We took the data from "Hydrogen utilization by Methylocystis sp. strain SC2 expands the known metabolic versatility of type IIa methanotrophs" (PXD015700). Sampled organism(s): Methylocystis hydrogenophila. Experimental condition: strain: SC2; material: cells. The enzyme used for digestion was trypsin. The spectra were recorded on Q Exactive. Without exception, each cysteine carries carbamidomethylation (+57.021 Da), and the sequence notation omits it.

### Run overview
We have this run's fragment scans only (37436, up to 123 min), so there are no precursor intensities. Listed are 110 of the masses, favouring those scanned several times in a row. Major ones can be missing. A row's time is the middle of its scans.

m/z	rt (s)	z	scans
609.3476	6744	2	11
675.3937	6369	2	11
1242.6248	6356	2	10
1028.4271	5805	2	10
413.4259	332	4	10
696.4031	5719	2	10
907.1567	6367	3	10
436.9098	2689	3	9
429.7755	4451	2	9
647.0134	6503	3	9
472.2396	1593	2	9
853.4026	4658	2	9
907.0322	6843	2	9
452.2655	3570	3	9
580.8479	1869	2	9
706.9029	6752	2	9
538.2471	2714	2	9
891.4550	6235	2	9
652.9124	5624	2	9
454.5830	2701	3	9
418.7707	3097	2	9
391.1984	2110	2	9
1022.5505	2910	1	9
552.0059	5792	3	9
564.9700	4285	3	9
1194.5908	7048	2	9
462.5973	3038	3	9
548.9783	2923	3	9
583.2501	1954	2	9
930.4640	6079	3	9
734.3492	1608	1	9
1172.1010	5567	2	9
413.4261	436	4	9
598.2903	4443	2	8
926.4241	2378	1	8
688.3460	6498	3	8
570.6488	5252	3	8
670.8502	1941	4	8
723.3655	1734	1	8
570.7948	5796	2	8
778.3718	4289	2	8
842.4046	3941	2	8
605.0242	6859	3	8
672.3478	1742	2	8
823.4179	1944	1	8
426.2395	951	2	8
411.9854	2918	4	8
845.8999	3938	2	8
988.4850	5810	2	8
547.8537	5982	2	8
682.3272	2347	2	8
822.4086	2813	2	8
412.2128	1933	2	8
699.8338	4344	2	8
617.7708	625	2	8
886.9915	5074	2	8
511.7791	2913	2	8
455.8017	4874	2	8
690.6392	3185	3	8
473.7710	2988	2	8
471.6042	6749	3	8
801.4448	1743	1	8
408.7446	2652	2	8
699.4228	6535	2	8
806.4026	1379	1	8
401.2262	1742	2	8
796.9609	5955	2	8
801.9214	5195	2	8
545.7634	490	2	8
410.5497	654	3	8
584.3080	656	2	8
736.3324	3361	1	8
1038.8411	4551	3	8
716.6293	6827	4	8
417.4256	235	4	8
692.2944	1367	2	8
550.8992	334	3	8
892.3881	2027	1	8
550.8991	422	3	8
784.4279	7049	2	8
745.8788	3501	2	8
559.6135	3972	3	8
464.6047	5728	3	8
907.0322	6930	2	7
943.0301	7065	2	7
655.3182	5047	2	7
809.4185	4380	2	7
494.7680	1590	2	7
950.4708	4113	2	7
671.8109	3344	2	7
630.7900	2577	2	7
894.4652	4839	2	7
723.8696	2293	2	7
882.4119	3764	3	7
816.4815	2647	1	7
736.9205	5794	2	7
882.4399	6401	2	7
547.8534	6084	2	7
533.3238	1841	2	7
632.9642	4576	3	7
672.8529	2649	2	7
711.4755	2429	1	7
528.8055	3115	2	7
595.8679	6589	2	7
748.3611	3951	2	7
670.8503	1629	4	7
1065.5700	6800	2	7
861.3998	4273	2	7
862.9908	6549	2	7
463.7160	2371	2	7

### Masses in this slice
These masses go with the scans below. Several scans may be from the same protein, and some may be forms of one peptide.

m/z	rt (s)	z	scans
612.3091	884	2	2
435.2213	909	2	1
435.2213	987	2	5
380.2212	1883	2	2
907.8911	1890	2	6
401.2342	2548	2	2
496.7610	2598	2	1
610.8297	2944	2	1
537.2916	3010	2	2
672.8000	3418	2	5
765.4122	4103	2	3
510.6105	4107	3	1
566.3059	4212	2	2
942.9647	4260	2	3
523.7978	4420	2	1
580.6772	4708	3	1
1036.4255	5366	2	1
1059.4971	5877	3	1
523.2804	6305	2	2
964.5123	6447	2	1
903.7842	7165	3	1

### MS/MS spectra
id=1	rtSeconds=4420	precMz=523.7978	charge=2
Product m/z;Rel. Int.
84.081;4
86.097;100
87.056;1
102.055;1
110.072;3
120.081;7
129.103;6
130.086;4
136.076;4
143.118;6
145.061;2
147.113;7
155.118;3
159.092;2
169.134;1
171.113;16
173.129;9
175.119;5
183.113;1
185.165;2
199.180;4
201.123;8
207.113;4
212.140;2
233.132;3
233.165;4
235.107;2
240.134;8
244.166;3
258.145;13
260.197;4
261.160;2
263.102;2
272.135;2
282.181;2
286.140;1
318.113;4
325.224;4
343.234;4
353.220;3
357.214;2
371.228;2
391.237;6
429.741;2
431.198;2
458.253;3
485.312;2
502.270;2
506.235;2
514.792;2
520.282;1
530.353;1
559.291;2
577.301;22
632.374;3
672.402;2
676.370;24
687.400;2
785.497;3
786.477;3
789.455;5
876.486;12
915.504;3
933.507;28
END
Call: IGSLVGEMLK
Confidence: almost certain, 99%
From: Potassium transporter TrkA (F7D13_08930, A0ABX6EJ40, Methylocystis rosea)
Fragment ions: 147.113 is y1, 260.197 is y2, 391.237 is y3, 520.282 is y4, 577.301 is y5, 676.370 is y6, 789.455 is y7, 876.486 is y8, 933.507 is y9, 171.113 is b2, 258.145 is b3, 371.228 is b4, 129.103 is y1-H2O, 130.086 is y1-NH3, 502.270 is y4-H2O, 559.291 is y5-H2O, 429.741 is y8-H2O++, 915.504 is y9-H2O, 458.253 is y9-H2O++, 240.134 is b3-H2O, 353.220 is b4-H2O, 143.118 is a2, 343.234 is a4, 514.792 is parent-H2O++, 145.061 is int GS, 173.129 is int SL-CO, 183.113 is int SL-H2O, 201.123 is int SL, 286.140 is int VGE, 318.113 is int GEM, 357.214 is int GSLV, 431.198 is int GEML, 84.081 is Imm-K-NH3, 86.097 is Imm-L/I, 102.055 is Imm-E

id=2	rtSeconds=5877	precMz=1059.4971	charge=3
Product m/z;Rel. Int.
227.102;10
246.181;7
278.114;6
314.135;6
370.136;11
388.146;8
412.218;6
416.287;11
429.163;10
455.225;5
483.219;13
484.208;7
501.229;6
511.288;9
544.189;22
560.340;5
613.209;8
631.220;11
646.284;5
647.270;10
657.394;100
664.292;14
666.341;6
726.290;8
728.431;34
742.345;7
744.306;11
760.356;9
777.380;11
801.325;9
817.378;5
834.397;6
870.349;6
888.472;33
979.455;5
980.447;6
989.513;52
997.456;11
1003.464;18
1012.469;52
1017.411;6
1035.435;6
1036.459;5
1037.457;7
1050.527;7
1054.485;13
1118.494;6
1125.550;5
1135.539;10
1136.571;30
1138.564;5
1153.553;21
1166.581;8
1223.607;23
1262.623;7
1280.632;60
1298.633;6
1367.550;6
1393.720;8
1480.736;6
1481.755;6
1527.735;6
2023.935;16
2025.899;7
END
Call: NADSIYLGYGVPESDDSLGSFTCAPGSGLVK
Confidence: almost certain, 99%
From: Invasion associated locus B family protein (F7D13_13390, A0ABX6ELG3, Methylocystis rosea)
Fragment ions: 246.181 is y2, 416.287 is y4, 560.340 is y6, 657.394 is y7, 728.431 is y8, 888.472 is y9, 989.513 is y10, 1136.571 is y11, 1223.607 is y12, 1280.632 is y13, 1393.720 is y14, 1480.736 is y15, 2023.935 is y20, 1012.469 is y20++, 388.146 is b4, 501.229 is b5, 664.292 is b6, 777.380 is b7, 834.397 is b8, 997.456 is b9, 1054.485 is b10, 1153.553 is b11, 1262.623 is y13-H2O, 1003.464 is y20-H2O++, 370.136 is b4-H2O, 483.219 is b5-H2O, 484.208 is b5-NH3, 646.284 is b6-H2O, 647.270 is b6-NH3, 760.356 is b7-NH3, 817.378 is b8-NH3, 979.455 is b9-H2O, 980.447 is b9-NH3, 1036.459 is b10-H2O, 1037.457 is b10-NH3, 1135.539 is b11-H2O, 227.102 is int PE, 278.114 is int GYG, 314.135 is int PES, 412.218 is int PGSGL, 429.163 is int PESD, 511.288 is int PGSGLV, 544.189 is int PESDD, 631.220 is int PESDDS

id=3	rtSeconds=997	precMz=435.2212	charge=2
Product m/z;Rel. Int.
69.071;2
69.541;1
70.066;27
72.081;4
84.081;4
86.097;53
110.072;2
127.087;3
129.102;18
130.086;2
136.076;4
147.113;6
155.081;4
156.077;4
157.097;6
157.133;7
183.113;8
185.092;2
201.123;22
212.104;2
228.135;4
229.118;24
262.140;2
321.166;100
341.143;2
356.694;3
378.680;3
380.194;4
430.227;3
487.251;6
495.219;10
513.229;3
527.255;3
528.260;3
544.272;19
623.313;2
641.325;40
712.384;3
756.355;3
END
Call: IDPGGPADK
Confidence: almost certain, 99%
From: Glutamine synthetase (glnA, A0A3G8M7X7, Methylocystis rosea)
Fragment ions: 147.113 is y1, 262.140 is y2, 430.227 is y4, 487.251 is y5, 544.272 is y6, 641.325 is y7, 321.166 is y7++, 756.355 is y8, 378.680 is y8++, 229.118 is b2, 129.102 is y1-H2O, 130.086 is y1-NH3, 623.313 is y7-H2O, 201.123 is a2, 127.087 is int PG-CO, 155.081 is int PG, 212.104 is int PGG, 341.143 is int GPAD, 380.194 is int PGGPA, 495.219 is int PGGPAD, 70.066 is Imm-P, 84.081 is Imm-K-NH3, 86.097 is Imm-L/I

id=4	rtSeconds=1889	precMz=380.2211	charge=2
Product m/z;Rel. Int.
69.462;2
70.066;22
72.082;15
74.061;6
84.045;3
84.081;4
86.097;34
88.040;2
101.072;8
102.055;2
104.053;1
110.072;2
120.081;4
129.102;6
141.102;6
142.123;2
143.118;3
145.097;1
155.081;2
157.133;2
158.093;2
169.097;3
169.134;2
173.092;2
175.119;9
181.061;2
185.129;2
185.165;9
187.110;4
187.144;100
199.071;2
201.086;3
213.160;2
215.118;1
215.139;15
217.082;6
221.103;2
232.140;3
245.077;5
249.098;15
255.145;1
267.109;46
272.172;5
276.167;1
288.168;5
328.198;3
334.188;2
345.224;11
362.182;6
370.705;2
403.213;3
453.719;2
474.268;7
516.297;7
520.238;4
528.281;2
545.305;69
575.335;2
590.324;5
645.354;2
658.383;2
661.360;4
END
Call: TIAELGR
Confidence: almost certain, 99%
From: Dihydrolipoyllysine-residue succinyltransferase component of 2-oxoglutarate dehydrogenase complex (odhB, A0ABX6EHD8, Methylocystis rosea)
Fragment ions: 175.119 is y1, 232.140 is y2, 345.224 is y3, 474.268 is y4, 545.305 is y5, 658.383 is y6, 215.139 is b2, 158.093 is y1-NH3, 328.198 is y3-NH3, 528.281 is y5-NH3, 74.061 is a1, 187.144 is a2, 157.133 is int IA-CO, 173.092 is int AE-CO, 185.129 is int IA, 201.086 is int AE, 84.045 is Imm-E-H2O, 86.097 is Imm-L/I, 102.055 is Imm-E

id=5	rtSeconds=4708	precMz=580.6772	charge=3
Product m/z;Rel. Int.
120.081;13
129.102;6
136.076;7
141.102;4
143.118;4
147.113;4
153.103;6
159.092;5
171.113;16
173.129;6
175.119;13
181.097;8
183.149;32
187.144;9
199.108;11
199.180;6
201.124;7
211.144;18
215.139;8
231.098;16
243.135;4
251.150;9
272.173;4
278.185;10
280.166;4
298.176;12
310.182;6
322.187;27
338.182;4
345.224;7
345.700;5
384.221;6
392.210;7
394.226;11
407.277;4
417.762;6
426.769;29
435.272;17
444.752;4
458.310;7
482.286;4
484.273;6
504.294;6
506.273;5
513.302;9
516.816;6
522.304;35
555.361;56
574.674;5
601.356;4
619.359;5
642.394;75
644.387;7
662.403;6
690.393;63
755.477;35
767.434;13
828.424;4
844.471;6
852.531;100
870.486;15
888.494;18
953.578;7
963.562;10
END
Call: LAHLSPAPTPLSPIGLR
Confidence: almost certain, 99%
From: RsmB/NOP family class I SAM-dependent RNA methyltransferase (EHO51_07225, A0A3G8MCK4, Methylocystis rosea)
Fragment ions: 175.119 is y1, 345.224 is y3, 458.310 is y4, 555.361 is y5, 278.185 is y5++, 642.394 is y6, 755.477 is y7, 852.531 is y8, 426.769 is y8++, 953.578 is y9, 322.187 is b3, 435.272 is b4, 522.304 is b5, 619.359 is b6, 310.182 is b6++, 690.393 is b7, 345.700 is b7++, 394.226 is b8++, 888.494 is b9, 444.752 is b9++, 417.762 is y8-H2O++, 516.816 is y10-H2O++, 504.294 is b5-H2O, 870.486 is b9-H2O, 484.273 is b10-H2O++, 407.277 is a4, 662.403 is a7, 574.674 is parent-H2O+++, 143.118 is int IG-CO, 171.113 is int IG, 173.129 is int LS-CO, 181.097 is int PT-H2O, 183.149 is int PL-CO, 199.108 is int PT, 201.124 is int LS, 211.144 is int PL, 251.150 is int HL, 280.166 is int LSP-H2O, 298.176 is int LSP, 338.182 is int HLS

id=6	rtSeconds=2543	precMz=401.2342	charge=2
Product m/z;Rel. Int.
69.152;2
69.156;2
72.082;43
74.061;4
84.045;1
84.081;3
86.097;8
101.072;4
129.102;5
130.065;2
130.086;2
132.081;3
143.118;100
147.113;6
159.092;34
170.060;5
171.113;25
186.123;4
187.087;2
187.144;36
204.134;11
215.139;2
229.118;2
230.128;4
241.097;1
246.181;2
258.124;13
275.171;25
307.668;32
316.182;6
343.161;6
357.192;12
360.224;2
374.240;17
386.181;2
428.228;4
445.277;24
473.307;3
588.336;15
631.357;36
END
Call: AVWAVAGK
Confidence: almost certain, 99%
From: SRPBCC family protein (F7D13_08065, A0ABX6EGT5, Methylocystis rosea)
Fragment ions: 147.113 is y1, 204.134 is y2, 275.171 is y3, 374.240 is y4, 445.277 is y5, 631.357 is y6, 316.182 is y6++, 171.113 is b2, 357.192 is b3, 428.228 is b4, 129.102 is y1-H2O, 130.086 is y1-NH3, 186.123 is y2-H2O, 307.668 is y6-NH3++, 143.118 is a2, 230.128 is int WA-CO, 258.124 is int WA, 72.082 is Imm-V, 84.081 is Imm-K-NH3, 159.092 is Imm-W

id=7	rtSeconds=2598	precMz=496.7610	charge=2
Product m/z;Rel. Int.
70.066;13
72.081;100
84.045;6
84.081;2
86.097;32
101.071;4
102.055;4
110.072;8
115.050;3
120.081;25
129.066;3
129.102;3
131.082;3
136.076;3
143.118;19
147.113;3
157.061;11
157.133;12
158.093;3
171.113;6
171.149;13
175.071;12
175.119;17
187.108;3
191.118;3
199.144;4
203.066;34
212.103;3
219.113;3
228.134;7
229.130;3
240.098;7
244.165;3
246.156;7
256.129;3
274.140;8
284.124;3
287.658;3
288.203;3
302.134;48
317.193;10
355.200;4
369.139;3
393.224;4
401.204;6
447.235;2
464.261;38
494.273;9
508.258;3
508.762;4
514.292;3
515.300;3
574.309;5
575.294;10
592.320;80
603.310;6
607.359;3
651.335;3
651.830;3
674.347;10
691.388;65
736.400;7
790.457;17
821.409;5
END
Call: SDVVQFAAR
Confidence: almost certain, 99%
From: Dihydrolipoyllysine-residue succinyltransferase component of 2-oxoglutarate dehydrogenase complex (odhB, A0ABX6EHD8, Methylocystis rosea)
Fragment ions: 175.119 is y1, 246.156 is y2, 317.193 is y3, 464.261 is y4, 592.320 is y5, 691.388 is y6, 790.457 is y7, 203.066 is b2, 302.134 is b3, 401.204 is b4, 158.093 is y1-NH3, 229.130 is y2-NH3, 447.235 is y4-NH3, 575.294 is y5-NH3, 284.124 is b3-H2O, 175.071 is a2, 274.140 is a3, 171.149 is int VV-CO, 191.118 is int FA-CO, 199.144 is int VV, 219.113 is int FA, 228.134 is int VQ, 72.081 is Imm-V, 84.045 is Imm-Q-NH3, 101.071 is Imm-Q, 120.081 is Imm-F

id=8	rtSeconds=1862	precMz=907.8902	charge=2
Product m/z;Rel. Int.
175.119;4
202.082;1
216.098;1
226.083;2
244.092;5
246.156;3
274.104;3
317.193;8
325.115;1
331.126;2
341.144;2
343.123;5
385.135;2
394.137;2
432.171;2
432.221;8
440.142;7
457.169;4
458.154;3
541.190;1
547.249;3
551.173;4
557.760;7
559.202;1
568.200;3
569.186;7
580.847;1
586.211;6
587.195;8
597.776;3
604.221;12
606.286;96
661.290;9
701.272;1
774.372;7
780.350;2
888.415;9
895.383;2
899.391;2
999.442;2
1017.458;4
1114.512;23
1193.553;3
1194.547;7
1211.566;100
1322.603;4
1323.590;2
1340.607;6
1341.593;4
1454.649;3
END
Call: GDTSNEPPENLNDDAAR
Confidence: almost certain, 99%
From: SRPBCC family protein (F7D13_08065, A0ABX6EGT5, Methylocystis rosea)
Fragment ions: 175.119 is y1, 246.156 is y2, 317.193 is y3, 432.221 is y4, 547.249 is y5, 661.290 is y6, 774.372 is y7, 888.415 is y8, 1017.458 is y9, 1114.512 is y10, 557.760 is y10++, 1211.566 is y11, 606.286 is y11++, 1340.607 is y12, 1454.649 is y13, 274.104 is b3, 604.221 is b6, 701.272 is b7, 999.442 is y9-H2O, 1193.553 is y11-H2O, 1194.547 is y11-NH3, 597.776 is y11-NH3++, 1322.603 is y12-H2O, 1323.590 is y12-NH3, 343.123 is b4-H2O, 457.169 is b5-H2O, 458.154 is b5-NH3, 586.211 is b6-H2O, 587.195 is b6-NH3, 202.082 is int SN, 216.098 is int NE-CO, 226.083 is int NE-H2O, 244.092 is int NE, 331.126 is int SNE, 341.144 is int NEP, 432.171 is int TSNE

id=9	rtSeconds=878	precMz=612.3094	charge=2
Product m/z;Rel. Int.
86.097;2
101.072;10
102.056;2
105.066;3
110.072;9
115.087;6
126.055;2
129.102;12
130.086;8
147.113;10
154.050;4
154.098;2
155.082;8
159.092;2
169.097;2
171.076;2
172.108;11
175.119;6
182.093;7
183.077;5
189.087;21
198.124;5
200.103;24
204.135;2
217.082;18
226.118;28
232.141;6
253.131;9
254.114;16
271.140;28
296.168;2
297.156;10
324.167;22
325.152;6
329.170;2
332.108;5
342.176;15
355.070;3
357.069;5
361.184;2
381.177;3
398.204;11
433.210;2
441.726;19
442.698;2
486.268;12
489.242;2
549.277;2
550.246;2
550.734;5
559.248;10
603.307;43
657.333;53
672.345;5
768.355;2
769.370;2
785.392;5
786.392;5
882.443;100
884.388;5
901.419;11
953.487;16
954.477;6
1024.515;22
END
Call: QAAAPQPAQEGR
Confidence: almost certain, 99%
From: Dihydrolipoyllysine-residue succinyltransferase component of 2-oxoglutarate dehydrogenase complex (odhB, A0ABX6EHD8, Methylocystis rosea)
Fragment ions: 175.119 is y1, 232.141 is y2, 361.184 is y3, 489.242 is y4, 657.333 is y6, 329.170 is y6++, 785.392 is y7, 882.443 is y8, 441.726 is y8++, 953.487 is y9, 1024.515 is y10, 200.103 is b2, 271.140 is b3, 342.176 is b4, 433.210 is y8-NH3++, 182.093 is b2-H2O, 183.077 is b2-NH3, 253.131 is b3-H2O, 254.114 is b3-NH3, 324.167 is b4-H2O, 325.152 is b4-NH3, 549.277 is b6-H2O, 101.072 is a1, 172.108 is a2, 603.307 is parent-H2O++, 169.097 is int AP, 198.124 is int PQ-CO, 226.118 is int PQ, 297.156 is int APQ, 102.056 is Imm-E

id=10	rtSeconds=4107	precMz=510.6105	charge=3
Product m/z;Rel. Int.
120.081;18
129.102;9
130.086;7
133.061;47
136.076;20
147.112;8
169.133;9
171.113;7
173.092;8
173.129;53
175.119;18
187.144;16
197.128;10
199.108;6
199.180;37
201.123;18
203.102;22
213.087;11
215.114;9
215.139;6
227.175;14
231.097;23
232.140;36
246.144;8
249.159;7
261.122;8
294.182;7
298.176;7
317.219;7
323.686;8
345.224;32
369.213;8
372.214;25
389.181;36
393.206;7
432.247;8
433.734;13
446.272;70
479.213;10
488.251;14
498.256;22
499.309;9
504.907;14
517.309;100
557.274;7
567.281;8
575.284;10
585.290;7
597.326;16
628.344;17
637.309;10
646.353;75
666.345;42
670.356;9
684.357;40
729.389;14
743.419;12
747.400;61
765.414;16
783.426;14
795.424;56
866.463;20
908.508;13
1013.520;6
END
Call: VPTLGESVTEATIGR
Confidence: almost certain, 98%
From: Dihydrolipoyllysine-residue succinyltransferase component of 2-oxoglutarate dehydrogenase complex (odhB, A0ABX6EHD8, Methylocystis rosea)
Fragment ions: 175.119 is y1, 232.140 is y2, 345.224 is y3, 446.272 is y4, 517.309 is y5, 646.353 is y6, 747.400 is y7, 197.128 is b2, 298.176 is b3, 597.326 is b6, 684.357 is b7, 783.426 is b8, 1013.520 is b10, 215.114 is y2-NH3, 628.344 is y6-H2O, 729.389 is y7-H2O, 666.345 is b7-H2O, 765.414 is b8-H2O, 866.463 is b9-H2O, 169.133 is a2, 171.113 is int LG, 173.092 is int AT, 173.129 is int VT-CO, 187.144 is int TL-CO, 199.108 is int PT, 201.123 is int VT, 203.102 is int TE-CO, 213.087 is int TE-H2O, 215.139 is int TL, 231.097 is int TE, 369.213 is int PTLG, 498.256 is int PTLGE, 585.290 is int PTLGES
Probably co-isolated: ILSYIDIGK/2 at m/z 511.30, with 147.112 is y1, 227.175 is b2, 317.219 is y3, 432.247 is y4, 795.424 is y7, 908.508 is y8

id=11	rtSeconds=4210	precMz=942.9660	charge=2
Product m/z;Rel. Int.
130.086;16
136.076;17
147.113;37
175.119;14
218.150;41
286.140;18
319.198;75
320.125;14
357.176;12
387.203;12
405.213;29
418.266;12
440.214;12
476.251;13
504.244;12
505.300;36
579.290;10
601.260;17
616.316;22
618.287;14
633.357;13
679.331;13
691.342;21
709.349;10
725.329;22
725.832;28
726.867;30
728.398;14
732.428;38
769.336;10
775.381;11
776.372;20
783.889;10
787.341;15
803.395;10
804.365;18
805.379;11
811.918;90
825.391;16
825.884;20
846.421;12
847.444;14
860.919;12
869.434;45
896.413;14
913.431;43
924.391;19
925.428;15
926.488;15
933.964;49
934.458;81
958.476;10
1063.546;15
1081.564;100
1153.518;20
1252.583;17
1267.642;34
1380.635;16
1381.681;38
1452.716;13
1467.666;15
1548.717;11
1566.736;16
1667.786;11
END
Call: FDGLANWHPDVQSVTAK
Confidence: almost certain, 98%
From: SRPBCC family protein (F7D13_08065, A0ABX6EGT5, Methylocystis rosea)
Fragment ions: 147.113 is y1, 218.150 is y2, 319.198 is y3, 418.266 is y4, 505.300 is y5, 633.357 is y6, 732.428 is y7, 847.444 is y8, 1081.564 is y10, 1267.642 is y11, 1381.681 is y12, 691.342 is y12++, 1452.716 is y13, 726.867 is y13++, 811.918 is y15++, 869.434 is y16++, 320.125 is b3, 504.244 is b5, 618.287 is b6, 804.365 is b7, 1153.518 is b10, 1252.583 is b11, 1380.635 is b12, 1467.666 is b13, 1566.736 is b14, 1667.786 is b15, 130.086 is y1-NH3, 926.488 is y9-H2O, 1063.546 is y10-H2O, 803.395 is y15-NH3++, 601.260 is b6-NH3, 787.341 is b7-NH3, 924.391 is b8-NH3, 725.329 is b13-H2O++, 725.832 is b13-NH3++, 1548.717 is b14-H2O, 825.391 is b15-H2O++, 825.884 is b15-NH3++, 860.919 is b16-H2O++, 476.251 is a5, 776.372 is a7, 933.964 is parent-H2O++, 934.458 is parent-NH3++, 286.140 is int DGL, 357.176 is int DGLA, 440.214 is int PDVQ

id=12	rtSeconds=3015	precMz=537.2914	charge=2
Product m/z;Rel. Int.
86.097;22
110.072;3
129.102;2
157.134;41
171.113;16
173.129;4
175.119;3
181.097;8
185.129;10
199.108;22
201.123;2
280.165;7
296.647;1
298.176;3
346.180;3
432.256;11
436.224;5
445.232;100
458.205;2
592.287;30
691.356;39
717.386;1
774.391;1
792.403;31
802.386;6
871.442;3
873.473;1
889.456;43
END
Call: AIPTVCGSLR
Confidence: almost certain, 99%
From: Glutamine synthetase (glnA, A0A3G8M7X7, Methylocystis rosea)
Fragment ions: 175.119 is y1, 432.256 is y4, 592.287 is y5, 296.647 is y5++, 691.356 is y6, 346.180 is y6++, 792.403 is y7, 889.456 is y8, 445.232 is y8++, 185.129 is b2, 774.391 is y7-H2O, 871.442 is y8-H2O, 436.224 is y8-H2O++, 157.134 is a2, 171.113 is int PT-CO, 173.129 is int TV-CO, 181.097 is int PT-H2O, 199.108 is int PT, 201.123 is int TV, 280.165 is int PTV-H2O, 298.176 is int PTV, 458.205 is int PTVC, 86.097 is Imm-L/I

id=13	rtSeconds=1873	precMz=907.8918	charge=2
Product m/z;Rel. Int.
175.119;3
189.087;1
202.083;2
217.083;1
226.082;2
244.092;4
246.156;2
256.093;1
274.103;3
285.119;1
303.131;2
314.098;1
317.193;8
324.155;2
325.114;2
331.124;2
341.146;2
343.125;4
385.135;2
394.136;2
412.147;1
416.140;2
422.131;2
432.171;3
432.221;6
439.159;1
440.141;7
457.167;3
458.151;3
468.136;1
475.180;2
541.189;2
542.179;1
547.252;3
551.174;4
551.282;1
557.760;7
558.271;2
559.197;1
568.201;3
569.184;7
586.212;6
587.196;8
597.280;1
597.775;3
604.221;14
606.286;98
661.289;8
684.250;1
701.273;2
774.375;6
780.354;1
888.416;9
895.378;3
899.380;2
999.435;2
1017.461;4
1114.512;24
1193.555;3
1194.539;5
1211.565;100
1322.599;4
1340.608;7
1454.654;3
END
The same precursor as scan 8 and at about the same time. Recurring here: scan 8's y8, y9, y10, y10++, y11, y11++, y12 and y13.
Call: GDTSNEPPENLNDDAAR
Confidence: almost certain, 99%
From: SRPBCC family protein (F7D13_08065, A0ABX6EGT5, Methylocystis rosea)
Fragment ions: 175.119 is y1, 246.156 is y2, 317.193 is y3, 432.221 is y4, 547.252 is y5, 661.289 is y6, 774.375 is y7, 888.416 is y8, 1017.461 is y9, 1114.512 is y10, 557.760 is y10++, 1211.565 is y11, 606.286 is y11++, 1340.608 is y12, 1454.654 is y13, 274.103 is b3, 475.180 is b5, 604.221 is b6, 701.273 is b7, 1193.555 is y11-H2O, 1194.539 is y11-NH3, 597.280 is y11-H2O++, 597.775 is y11-NH3++, 1322.599 is y12-H2O, 256.093 is b3-H2O, 343.125 is b4-H2O, 457.167 is b5-H2O, 458.151 is b5-NH3, 586.212 is b6-H2O, 587.196 is b6-NH3, 684.250 is b7-NH3, 899.380 is parent-NH3++, 189.087 is int TS, 202.083 is int SN, 217.083 is int DT, 226.082 is int NE-H2O, 244.092 is int NE, 285.119 is int TSN-H2O, 303.131 is int TSN, 324.155 is int EPP, 331.124 is int SNE, 341.146 is int NEP, 416.140 is int NDDA, 432.171 is int TSNE, 551.282 is int PPENL

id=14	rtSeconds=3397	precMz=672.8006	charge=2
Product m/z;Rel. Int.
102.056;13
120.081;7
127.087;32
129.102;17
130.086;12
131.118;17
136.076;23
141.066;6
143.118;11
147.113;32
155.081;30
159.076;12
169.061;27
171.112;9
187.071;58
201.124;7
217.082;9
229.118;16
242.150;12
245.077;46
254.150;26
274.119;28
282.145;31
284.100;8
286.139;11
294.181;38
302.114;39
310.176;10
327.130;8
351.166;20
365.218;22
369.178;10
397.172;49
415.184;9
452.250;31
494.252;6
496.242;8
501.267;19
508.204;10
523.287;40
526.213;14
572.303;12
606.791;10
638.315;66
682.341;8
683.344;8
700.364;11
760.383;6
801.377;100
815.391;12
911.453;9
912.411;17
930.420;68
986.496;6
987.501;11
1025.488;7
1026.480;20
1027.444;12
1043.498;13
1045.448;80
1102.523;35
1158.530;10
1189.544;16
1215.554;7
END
Call: EGLDEYDASAFK
Confidence: almost certain, 99%
From: SRPBCC family protein (F7D13_08065, A0ABX6EGT5, Methylocystis rosea)
Fragment ions: 147.113 is y1, 294.181 is y2, 365.218 is y3, 452.250 is y4, 523.287 is y5, 638.315 is y6, 801.377 is y7, 930.420 is y8, 1045.448 is y9, 1158.530 is y10, 1215.554 is y11, 187.071 is b2, 415.184 is b4, 129.102 is y1-H2O, 130.086 is y1-NH3, 912.411 is y8-H2O, 1027.444 is y9-H2O, 169.061 is b2-H2O, 282.145 is b3-H2O, 397.172 is b4-H2O, 526.213 is b5-H2O, 102.056 is a1, 159.076 is a2, 143.118 is int GL-CO, 171.112 is int GL, 201.124 is int LD-CO, 217.082 is int DE-CO, 229.118 is int LD, 245.077 is int DE, 286.139 is int GLD, 120.081 is Imm-F, 136.076 is Imm-Y
Probably co-isolated: DWLDDGAAPDAAK/2 at m/z 672.81, with 302.114 is b2, 501.267 is y5, 572.303 is y6, 700.364 is y8, 815.391 is y9, 1043.498 is y11

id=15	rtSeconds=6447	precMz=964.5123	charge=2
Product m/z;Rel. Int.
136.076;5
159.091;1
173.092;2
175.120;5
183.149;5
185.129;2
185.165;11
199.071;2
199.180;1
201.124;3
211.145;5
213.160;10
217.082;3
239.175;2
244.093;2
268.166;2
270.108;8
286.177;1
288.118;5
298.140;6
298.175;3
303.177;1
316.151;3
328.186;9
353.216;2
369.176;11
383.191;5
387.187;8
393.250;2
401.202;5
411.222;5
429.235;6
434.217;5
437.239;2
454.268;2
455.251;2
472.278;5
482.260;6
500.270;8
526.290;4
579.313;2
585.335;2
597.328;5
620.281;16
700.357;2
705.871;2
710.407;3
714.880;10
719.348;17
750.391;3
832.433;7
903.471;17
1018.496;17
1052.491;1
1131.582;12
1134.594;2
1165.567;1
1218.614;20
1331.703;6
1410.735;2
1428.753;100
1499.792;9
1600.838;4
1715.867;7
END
Call: IVDTAPLSLDAIIAEMQQ
Confidence: highly likely, 90%
From: Precorrin-4 C(11)-methyltransferase (cobM, A0ABX6EFM2, Methylocystis rosea)
Fragment ions: 719.348 is y6, 832.433 is y7, 903.471 is y8, 1018.496 is y9, 1131.582 is y10, 1218.614 is y11, 1331.703 is y12, 1428.753 is y13, 1499.792 is y14, 1600.838 is y15, 1715.867 is y16, 213.160 is b2, 328.186 is b3, 429.235 is b4, 500.270 is b5, 597.328 is b6, 710.407 is b7, 1410.735 is y13-H2O, 411.222 is b4-H2O, 482.260 is b5-H2O, 579.313 is b6-H2O, 185.165 is a2, 472.278 is a5, 173.092 is int TA, 183.149 is int PL-CO, 185.129 is int AI, 199.071 is int DT-H2O, 201.124 is int LS, 211.145 is int PL, 217.082 is int DT, 298.140 is int VDT-H2O, 316.151 is int VDT, 526.290 is int PLSLD

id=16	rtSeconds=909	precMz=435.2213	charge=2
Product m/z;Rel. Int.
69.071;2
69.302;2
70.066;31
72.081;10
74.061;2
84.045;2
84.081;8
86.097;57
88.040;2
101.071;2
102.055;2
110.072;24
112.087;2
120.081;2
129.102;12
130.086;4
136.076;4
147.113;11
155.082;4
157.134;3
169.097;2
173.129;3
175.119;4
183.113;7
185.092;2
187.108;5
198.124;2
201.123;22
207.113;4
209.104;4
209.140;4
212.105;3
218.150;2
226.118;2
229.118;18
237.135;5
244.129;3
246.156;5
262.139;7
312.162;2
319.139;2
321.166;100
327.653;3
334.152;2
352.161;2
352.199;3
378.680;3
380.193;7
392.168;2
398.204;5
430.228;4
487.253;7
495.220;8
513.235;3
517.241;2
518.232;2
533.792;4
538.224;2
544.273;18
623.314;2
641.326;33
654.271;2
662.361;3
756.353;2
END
The same precursor as scan 3. Shared peaks include that scan's y2, y4, y5, y6, y7, y7++, y8 and y8++.
Call: IDPGGPADK
Confidence: almost certain, 99%
From: Glutamine synthetase (glnA, A0A3G8M7X7, Methylocystis rosea)
Fragment ions: 147.113 is y1, 262.139 is y2, 430.228 is y4, 487.253 is y5, 244.129 is y5++, 544.273 is y6, 641.326 is y7, 321.166 is y7++, 756.353 is y8, 378.680 is y8++, 229.118 is b2, 129.102 is y1-H2O, 130.086 is y1-NH3, 623.314 is y7-H2O, 312.162 is y7-H2O++, 201.123 is a2, 155.082 is int PG, 169.097 is int PA, 212.105 is int PGG, 226.118 is int GPA, 380.193 is int PGGPA, 495.220 is int PGGPAD, 70.066 is Imm-P, 84.081 is Imm-K-NH3, 86.097 is Imm-L/I, 88.040 is Imm-D

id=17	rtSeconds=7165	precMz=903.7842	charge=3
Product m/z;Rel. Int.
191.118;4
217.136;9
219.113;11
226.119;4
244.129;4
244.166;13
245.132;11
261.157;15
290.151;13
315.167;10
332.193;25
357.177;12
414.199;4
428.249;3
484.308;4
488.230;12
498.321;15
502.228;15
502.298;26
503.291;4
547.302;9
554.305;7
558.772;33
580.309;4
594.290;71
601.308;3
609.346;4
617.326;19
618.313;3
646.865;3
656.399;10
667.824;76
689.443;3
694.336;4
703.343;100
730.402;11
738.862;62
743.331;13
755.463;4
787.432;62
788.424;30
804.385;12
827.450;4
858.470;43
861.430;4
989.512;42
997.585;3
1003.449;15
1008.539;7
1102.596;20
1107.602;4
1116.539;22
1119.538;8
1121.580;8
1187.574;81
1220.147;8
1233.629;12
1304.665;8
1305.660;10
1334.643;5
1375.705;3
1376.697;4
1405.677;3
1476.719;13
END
Call: FPDPTANPYLAFAAMLMAGLDGIANK
Confidence: highly likely, 85%
Alternative assignments: PFDPTANPYLAFAAMLMAGLDGIANK [less likely, 15%]
From: Glutamine synthetase (glnA, A0A3G8M7X7, Methylocystis rosea)
Fragment ions, assuming the first: 261.157 is y2, 332.193 is y3, 502.298 is y5, 617.326 is y6, 730.402 is y7, 787.432 is y8, 858.470 is y9, 989.512 is y10, 1102.596 is y11, 1233.629 is y12, 1304.665 is y13, 1375.705 is y14, 245.132 is b2, 743.331 is b7, 1003.449 is b9, 1116.539 is b10, 1187.574 is b11, 1334.643 is b12, 1405.677 is b13, 1476.719 is b14, 244.129 is y2-NH3, 315.167 is y3-NH3, 428.249 is y4-NH3, 217.136 is a2, 191.118 is int AF-CO, 219.113 is int AF, 290.151 is int AFA, 357.177 is int AGLD, 1305.660 is y13 M+1, 1376.697 is y14 M+1

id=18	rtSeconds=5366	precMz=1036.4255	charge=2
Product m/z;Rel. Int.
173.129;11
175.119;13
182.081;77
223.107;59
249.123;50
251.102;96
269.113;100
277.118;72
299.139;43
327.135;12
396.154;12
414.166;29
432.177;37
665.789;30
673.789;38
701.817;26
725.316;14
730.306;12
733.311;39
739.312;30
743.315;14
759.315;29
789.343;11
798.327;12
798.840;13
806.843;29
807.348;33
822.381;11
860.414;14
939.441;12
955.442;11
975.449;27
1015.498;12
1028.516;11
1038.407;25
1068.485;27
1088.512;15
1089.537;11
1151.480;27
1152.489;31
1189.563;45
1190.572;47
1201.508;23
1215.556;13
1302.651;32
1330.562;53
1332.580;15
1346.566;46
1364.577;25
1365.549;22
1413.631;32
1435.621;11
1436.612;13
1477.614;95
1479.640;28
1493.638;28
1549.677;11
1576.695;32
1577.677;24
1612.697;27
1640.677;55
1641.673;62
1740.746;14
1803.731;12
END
Call: FEMTPHPVEFDM(ox)YYSY
Confidence: almost certain, 98%
From: Glutamine synthetase (glnA, A0A3G8M7X7, Methylocystis rosea)
Fragment ions: 182.081 is y1, 269.113 is y2, 432.177 is y3, 277.118 is b2, 743.315 is b6, 939.441 is b8, 1068.485 is b9, 1215.556 is b10, 1330.562 is b11, 665.789 is b11++, 1477.614 is b12, 739.312 is b12++, 1640.677 is b13, 1803.731 is b14, 251.102 is y2-H2O, 414.166 is y3-H2O, 725.316 is b6-H2O, 730.306 is b12-H2O++, 249.123 is a2, 299.139 is int YY-CO, 327.135 is int YY, 1641.673 is b13 M+1

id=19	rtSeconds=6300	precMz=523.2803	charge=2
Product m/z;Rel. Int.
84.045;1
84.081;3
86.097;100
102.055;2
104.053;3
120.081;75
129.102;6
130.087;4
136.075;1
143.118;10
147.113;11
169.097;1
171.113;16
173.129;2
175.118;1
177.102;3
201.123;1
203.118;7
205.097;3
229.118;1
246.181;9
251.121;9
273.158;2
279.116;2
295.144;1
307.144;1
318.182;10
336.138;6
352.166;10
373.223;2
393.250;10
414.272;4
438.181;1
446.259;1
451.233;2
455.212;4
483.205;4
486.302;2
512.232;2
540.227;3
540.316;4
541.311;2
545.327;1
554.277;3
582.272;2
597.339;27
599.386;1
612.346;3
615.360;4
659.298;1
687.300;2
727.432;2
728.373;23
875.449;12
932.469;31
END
Call: LGFMGFFVK
Confidence: almost certain, 99%
From: Dihydrolipoyllysine-residue succinyltransferase component of 2-oxoglutarate dehydrogenase complex (odhB, A0ABX6EHD8, Methylocystis rosea)
Fragment ions: 147.113 is y1, 246.181 is y2, 393.250 is y3, 540.316 is y4, 597.339 is y5, 728.373 is y6, 875.449 is y7, 932.469 is y8, 171.113 is b2, 318.182 is b3, 129.102 is y1-H2O, 130.087 is y1-NH3, 143.118 is a2, 177.102 is int GF-CO, 205.097 is int GF, 251.121 is int FM-CO, 279.116 is int FM, 295.144 is int FF, 336.138 is int GFM, 352.166 is int GFF, 451.233 is int GFFV, 483.205 is int FMGF, 84.081 is Imm-K-NH3, 86.097 is Imm-L/I, 104.053 is Imm-M, 120.081 is Imm-F
Probably co-isolated: RGVDLAVEAIVADLK/3 at m/z 523.64, with 446.259 is y4, 541.311 is b5, 545.327 is y5, 612.346 is b6

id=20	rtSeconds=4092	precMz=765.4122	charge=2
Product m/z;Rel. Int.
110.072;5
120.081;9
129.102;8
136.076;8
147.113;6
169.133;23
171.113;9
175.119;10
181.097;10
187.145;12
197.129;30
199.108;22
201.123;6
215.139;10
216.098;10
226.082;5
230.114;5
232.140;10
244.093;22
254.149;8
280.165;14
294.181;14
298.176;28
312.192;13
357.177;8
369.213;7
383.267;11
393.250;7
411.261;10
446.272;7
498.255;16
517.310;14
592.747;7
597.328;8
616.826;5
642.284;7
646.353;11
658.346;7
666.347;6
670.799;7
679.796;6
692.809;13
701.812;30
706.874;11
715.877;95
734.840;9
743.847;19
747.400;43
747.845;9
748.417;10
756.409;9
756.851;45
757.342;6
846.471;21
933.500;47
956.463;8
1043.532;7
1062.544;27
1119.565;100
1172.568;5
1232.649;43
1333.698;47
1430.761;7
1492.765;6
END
Same neutral mass as scan 10, at another charge and at about the same time. The peaks in common include that scan's b3, b6, y1, y2, y4, y5, y6 and y7.
Call: VPTLGESVTEATIGR
Confidence: almost certain, 99%
From: Dihydrolipoyllysine-residue succinyltransferase component of 2-oxoglutarate dehydrogenase complex (odhB, A0ABX6EHD8, Methylocystis rosea)
Fragment ions: 175.119 is y1, 232.140 is y2, 446.272 is y4, 517.310 is y5, 646.353 is y6, 747.400 is y7, 846.471 is y8, 933.500 is y9, 1062.544 is y10, 1119.565 is y11, 1232.649 is y12, 616.826 is y12++, 1333.698 is y13, 1430.761 is y14, 715.877 is y14++, 197.129 is b2, 298.176 is b3, 411.261 is b4, 597.328 is b6, 658.346 is y13-H2O++, 706.874 is y14-H2O++, 280.165 is b3-H2O, 393.250 is b4-H2O, 666.347 is b7-H2O, 169.133 is a2, 383.267 is a4, 756.409 is parent-H2O++, 171.113 is int LG, 181.097 is int PT-H2O, 187.145 is int TL-CO, 199.108 is int PT, 201.123 is int VT, 215.139 is int TL, 294.181 is int PTL-H2O, 312.192 is int PTL, 369.213 is int PTLG, 498.255 is int PTLGE

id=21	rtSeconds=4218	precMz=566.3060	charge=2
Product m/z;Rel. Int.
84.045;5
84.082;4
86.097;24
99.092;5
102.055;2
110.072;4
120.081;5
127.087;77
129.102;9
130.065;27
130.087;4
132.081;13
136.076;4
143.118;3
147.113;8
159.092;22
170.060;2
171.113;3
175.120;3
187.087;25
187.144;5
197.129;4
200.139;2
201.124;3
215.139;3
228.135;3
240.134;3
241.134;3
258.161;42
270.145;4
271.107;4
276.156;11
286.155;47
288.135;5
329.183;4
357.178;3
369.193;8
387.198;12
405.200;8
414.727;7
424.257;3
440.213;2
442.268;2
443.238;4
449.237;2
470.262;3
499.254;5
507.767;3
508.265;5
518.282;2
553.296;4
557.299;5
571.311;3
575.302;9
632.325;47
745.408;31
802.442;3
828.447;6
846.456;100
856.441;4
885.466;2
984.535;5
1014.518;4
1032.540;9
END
Call: VWTLGGLEEK
Confidence: almost certain, 99%
From: Invasion associated locus B family protein (F7D13_13390, A0ABX6ELG3, Methylocystis rosea)
Fragment ions: 147.113 is y1, 276.156 is y2, 405.200 is y3, 518.282 is y4, 575.302 is y5, 632.325 is y6, 745.408 is y7, 846.456 is y8, 1032.540 is y9, 286.155 is b2, 129.102 is y1-H2O, 130.087 is y1-NH3, 828.447 is y8-H2O, 414.727 is y8-H2O++, 1014.518 is y9-H2O, 507.767 is y9-H2O++, 369.193 is b3-H2O, 258.161 is a2, 143.118 is int LG-CO, 171.113 is int LG, 187.144 is int TL-CO, 197.129 is int TL-H2O, 215.139 is int TL, 228.135 is int LGG, 288.135 is int WT, 329.183 is int TLGG, 357.178 is int GGLE, 84.045 is Imm-E-H2O, 84.082 is Imm-K-NH3, 86.097 is Imm-L/I, 102.055 is Imm-E, 159.092 is Imm-W

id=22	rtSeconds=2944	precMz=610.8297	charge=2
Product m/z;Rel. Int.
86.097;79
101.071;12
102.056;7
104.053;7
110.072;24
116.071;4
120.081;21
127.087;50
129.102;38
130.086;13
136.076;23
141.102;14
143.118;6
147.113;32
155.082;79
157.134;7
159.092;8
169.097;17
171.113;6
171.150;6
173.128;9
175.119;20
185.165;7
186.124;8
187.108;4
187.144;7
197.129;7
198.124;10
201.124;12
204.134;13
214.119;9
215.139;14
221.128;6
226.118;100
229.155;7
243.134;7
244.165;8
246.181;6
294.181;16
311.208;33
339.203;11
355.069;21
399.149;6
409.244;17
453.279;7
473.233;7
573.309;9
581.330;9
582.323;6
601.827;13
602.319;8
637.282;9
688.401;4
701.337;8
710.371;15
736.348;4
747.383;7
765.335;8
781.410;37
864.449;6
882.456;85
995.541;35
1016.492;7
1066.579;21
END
Call: GPALTAETAYVK
Confidence: almost certain, 99%
From: RsmB/NOP family class I SAM-dependent RNA methyltransferase (EHO51_07225, A0A3G8MCK4, Methylocystis rosea)
Fragment ions: 147.113 is y1, 246.181 is y2, 409.244 is y3, 581.330 is y5, 710.371 is y6, 781.410 is y7, 882.456 is y8, 995.541 is y9, 1066.579 is y10, 582.323 is y11++, 155.082 is b2, 226.118 is b3, 339.203 is b4, 129.102 is y1-H2O, 130.086 is y1-NH3, 229.155 is y2-NH3, 864.449 is y8-H2O, 573.309 is y11-H2O++, 127.087 is a2, 198.124 is a3, 311.208 is a4, 601.827 is parent-H2O++, 602.319 is parent-NH3++, 141.102 is int PA-CO, 169.097 is int PA, 187.144 is int LT-CO, 197.129 is int LT-H2O, 215.139 is int LT, 86.097 is Imm-L/I, 102.056 is Imm-E, 136.076 is Imm-Y

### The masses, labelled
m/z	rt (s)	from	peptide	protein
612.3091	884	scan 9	QAAAPQPAQEGR	odhB
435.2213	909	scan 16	IDPGGPADK	glnA
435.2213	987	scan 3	IDPGGPADK	glnA
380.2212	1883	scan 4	TIAELGR	odhB
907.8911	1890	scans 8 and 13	GDTSNEPPENLNDDAAR	SRPBCC family protein (A0ABX6EGT5)
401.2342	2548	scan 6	AVWAVAGK	SRPBCC family protein (A0ABX6EGT5)
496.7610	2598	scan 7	SDVVQFAAR	odhB
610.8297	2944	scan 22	GPALTAETAYVK	RsmB/NOP family class I SAM-dependent RNA methyltransferase (A0A3G8MCK4)
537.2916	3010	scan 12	AIPTVCGSLR	glnA
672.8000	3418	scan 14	EGLDEYDASAFK	SRPBCC family protein (A0ABX6EGT5)
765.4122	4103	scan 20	VPTLGESVTEATIGR	odhB
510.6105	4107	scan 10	VPTLGESVTEATIGR	odhB
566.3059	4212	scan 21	VWTLGGLEEK	Invasion associated locus B family protein (A0ABX6ELG3)
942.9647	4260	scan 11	FDGLANWHPDVQSVTAK	SRPBCC family protein (A0ABX6EGT5)
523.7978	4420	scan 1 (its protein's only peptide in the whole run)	IGSLVGEMLK	Potassium transporter TrkA (A0ABX6EJ40) (rests on one peptide)
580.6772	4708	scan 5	LAHLSPAPTPLSPIGLR	RsmB/NOP family class I SAM-dependent RNA methyltransferase (A0A3G8MCK4)
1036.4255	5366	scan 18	FEMTPHPVEFDM(ox)YYSY	glnA
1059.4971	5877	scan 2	NADSIYLGYGVPESDDSLGSFTCAPGSGLVK	Invasion associated locus B family protein (A0ABX6ELG3)
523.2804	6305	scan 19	LGFMGFFVK	odhB
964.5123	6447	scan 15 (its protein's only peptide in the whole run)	IVDTAPLSLDAIIAEMQQ	cobM (rests on one peptide)
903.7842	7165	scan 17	FPDPTANPYLAFAAMLMAGLDGIANK	glnA

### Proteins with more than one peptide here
- Scans 2 and 21: 2 peptides of Invasion associated locus B family protein (F7D13_13390, A0ABX6ELG3, Methylocystis rosea). These scans cover residues 53-93 of its 187 residues.
- Scans 3, 12, 16, 17 and 18: 4 peptides of Glutamine synthetase (glnA, A0A3G8M7X7, Methylocystis rosea). These scans cover residues 361-395, 407-416 and 454-469 of its 469 residues.
- Scans 4, 7, 9, 10, 19 and 20: 5 peptides of Dihydrolipoyllysine-residue succinyltransferase component of 2-oxoglutarate dehydrogenase complex (odhB, A0ABX6EHD8, Methylocystis rosea). These scans cover residues 6-20, 156-176, 260-268 and 326-332 of its 433 residues.
- Scans 5 and 22: 2 peptides of RsmB/NOP family class I SAM-dependent RNA methyltransferase (EHO51_07225, A0A3G8MCK4, Methylocystis rosea). These scans cover residues 173-189 and 197-208 of its 429 residues.
- Scans 6, 8, 11, 13 and 14: 4 peptides of SRPBCC family protein (F7D13_08065, A0ABX6EGT5, Methylocystis rosea). These scans cover residues 38-62, 83-94 and 137-153 of its 174 residues.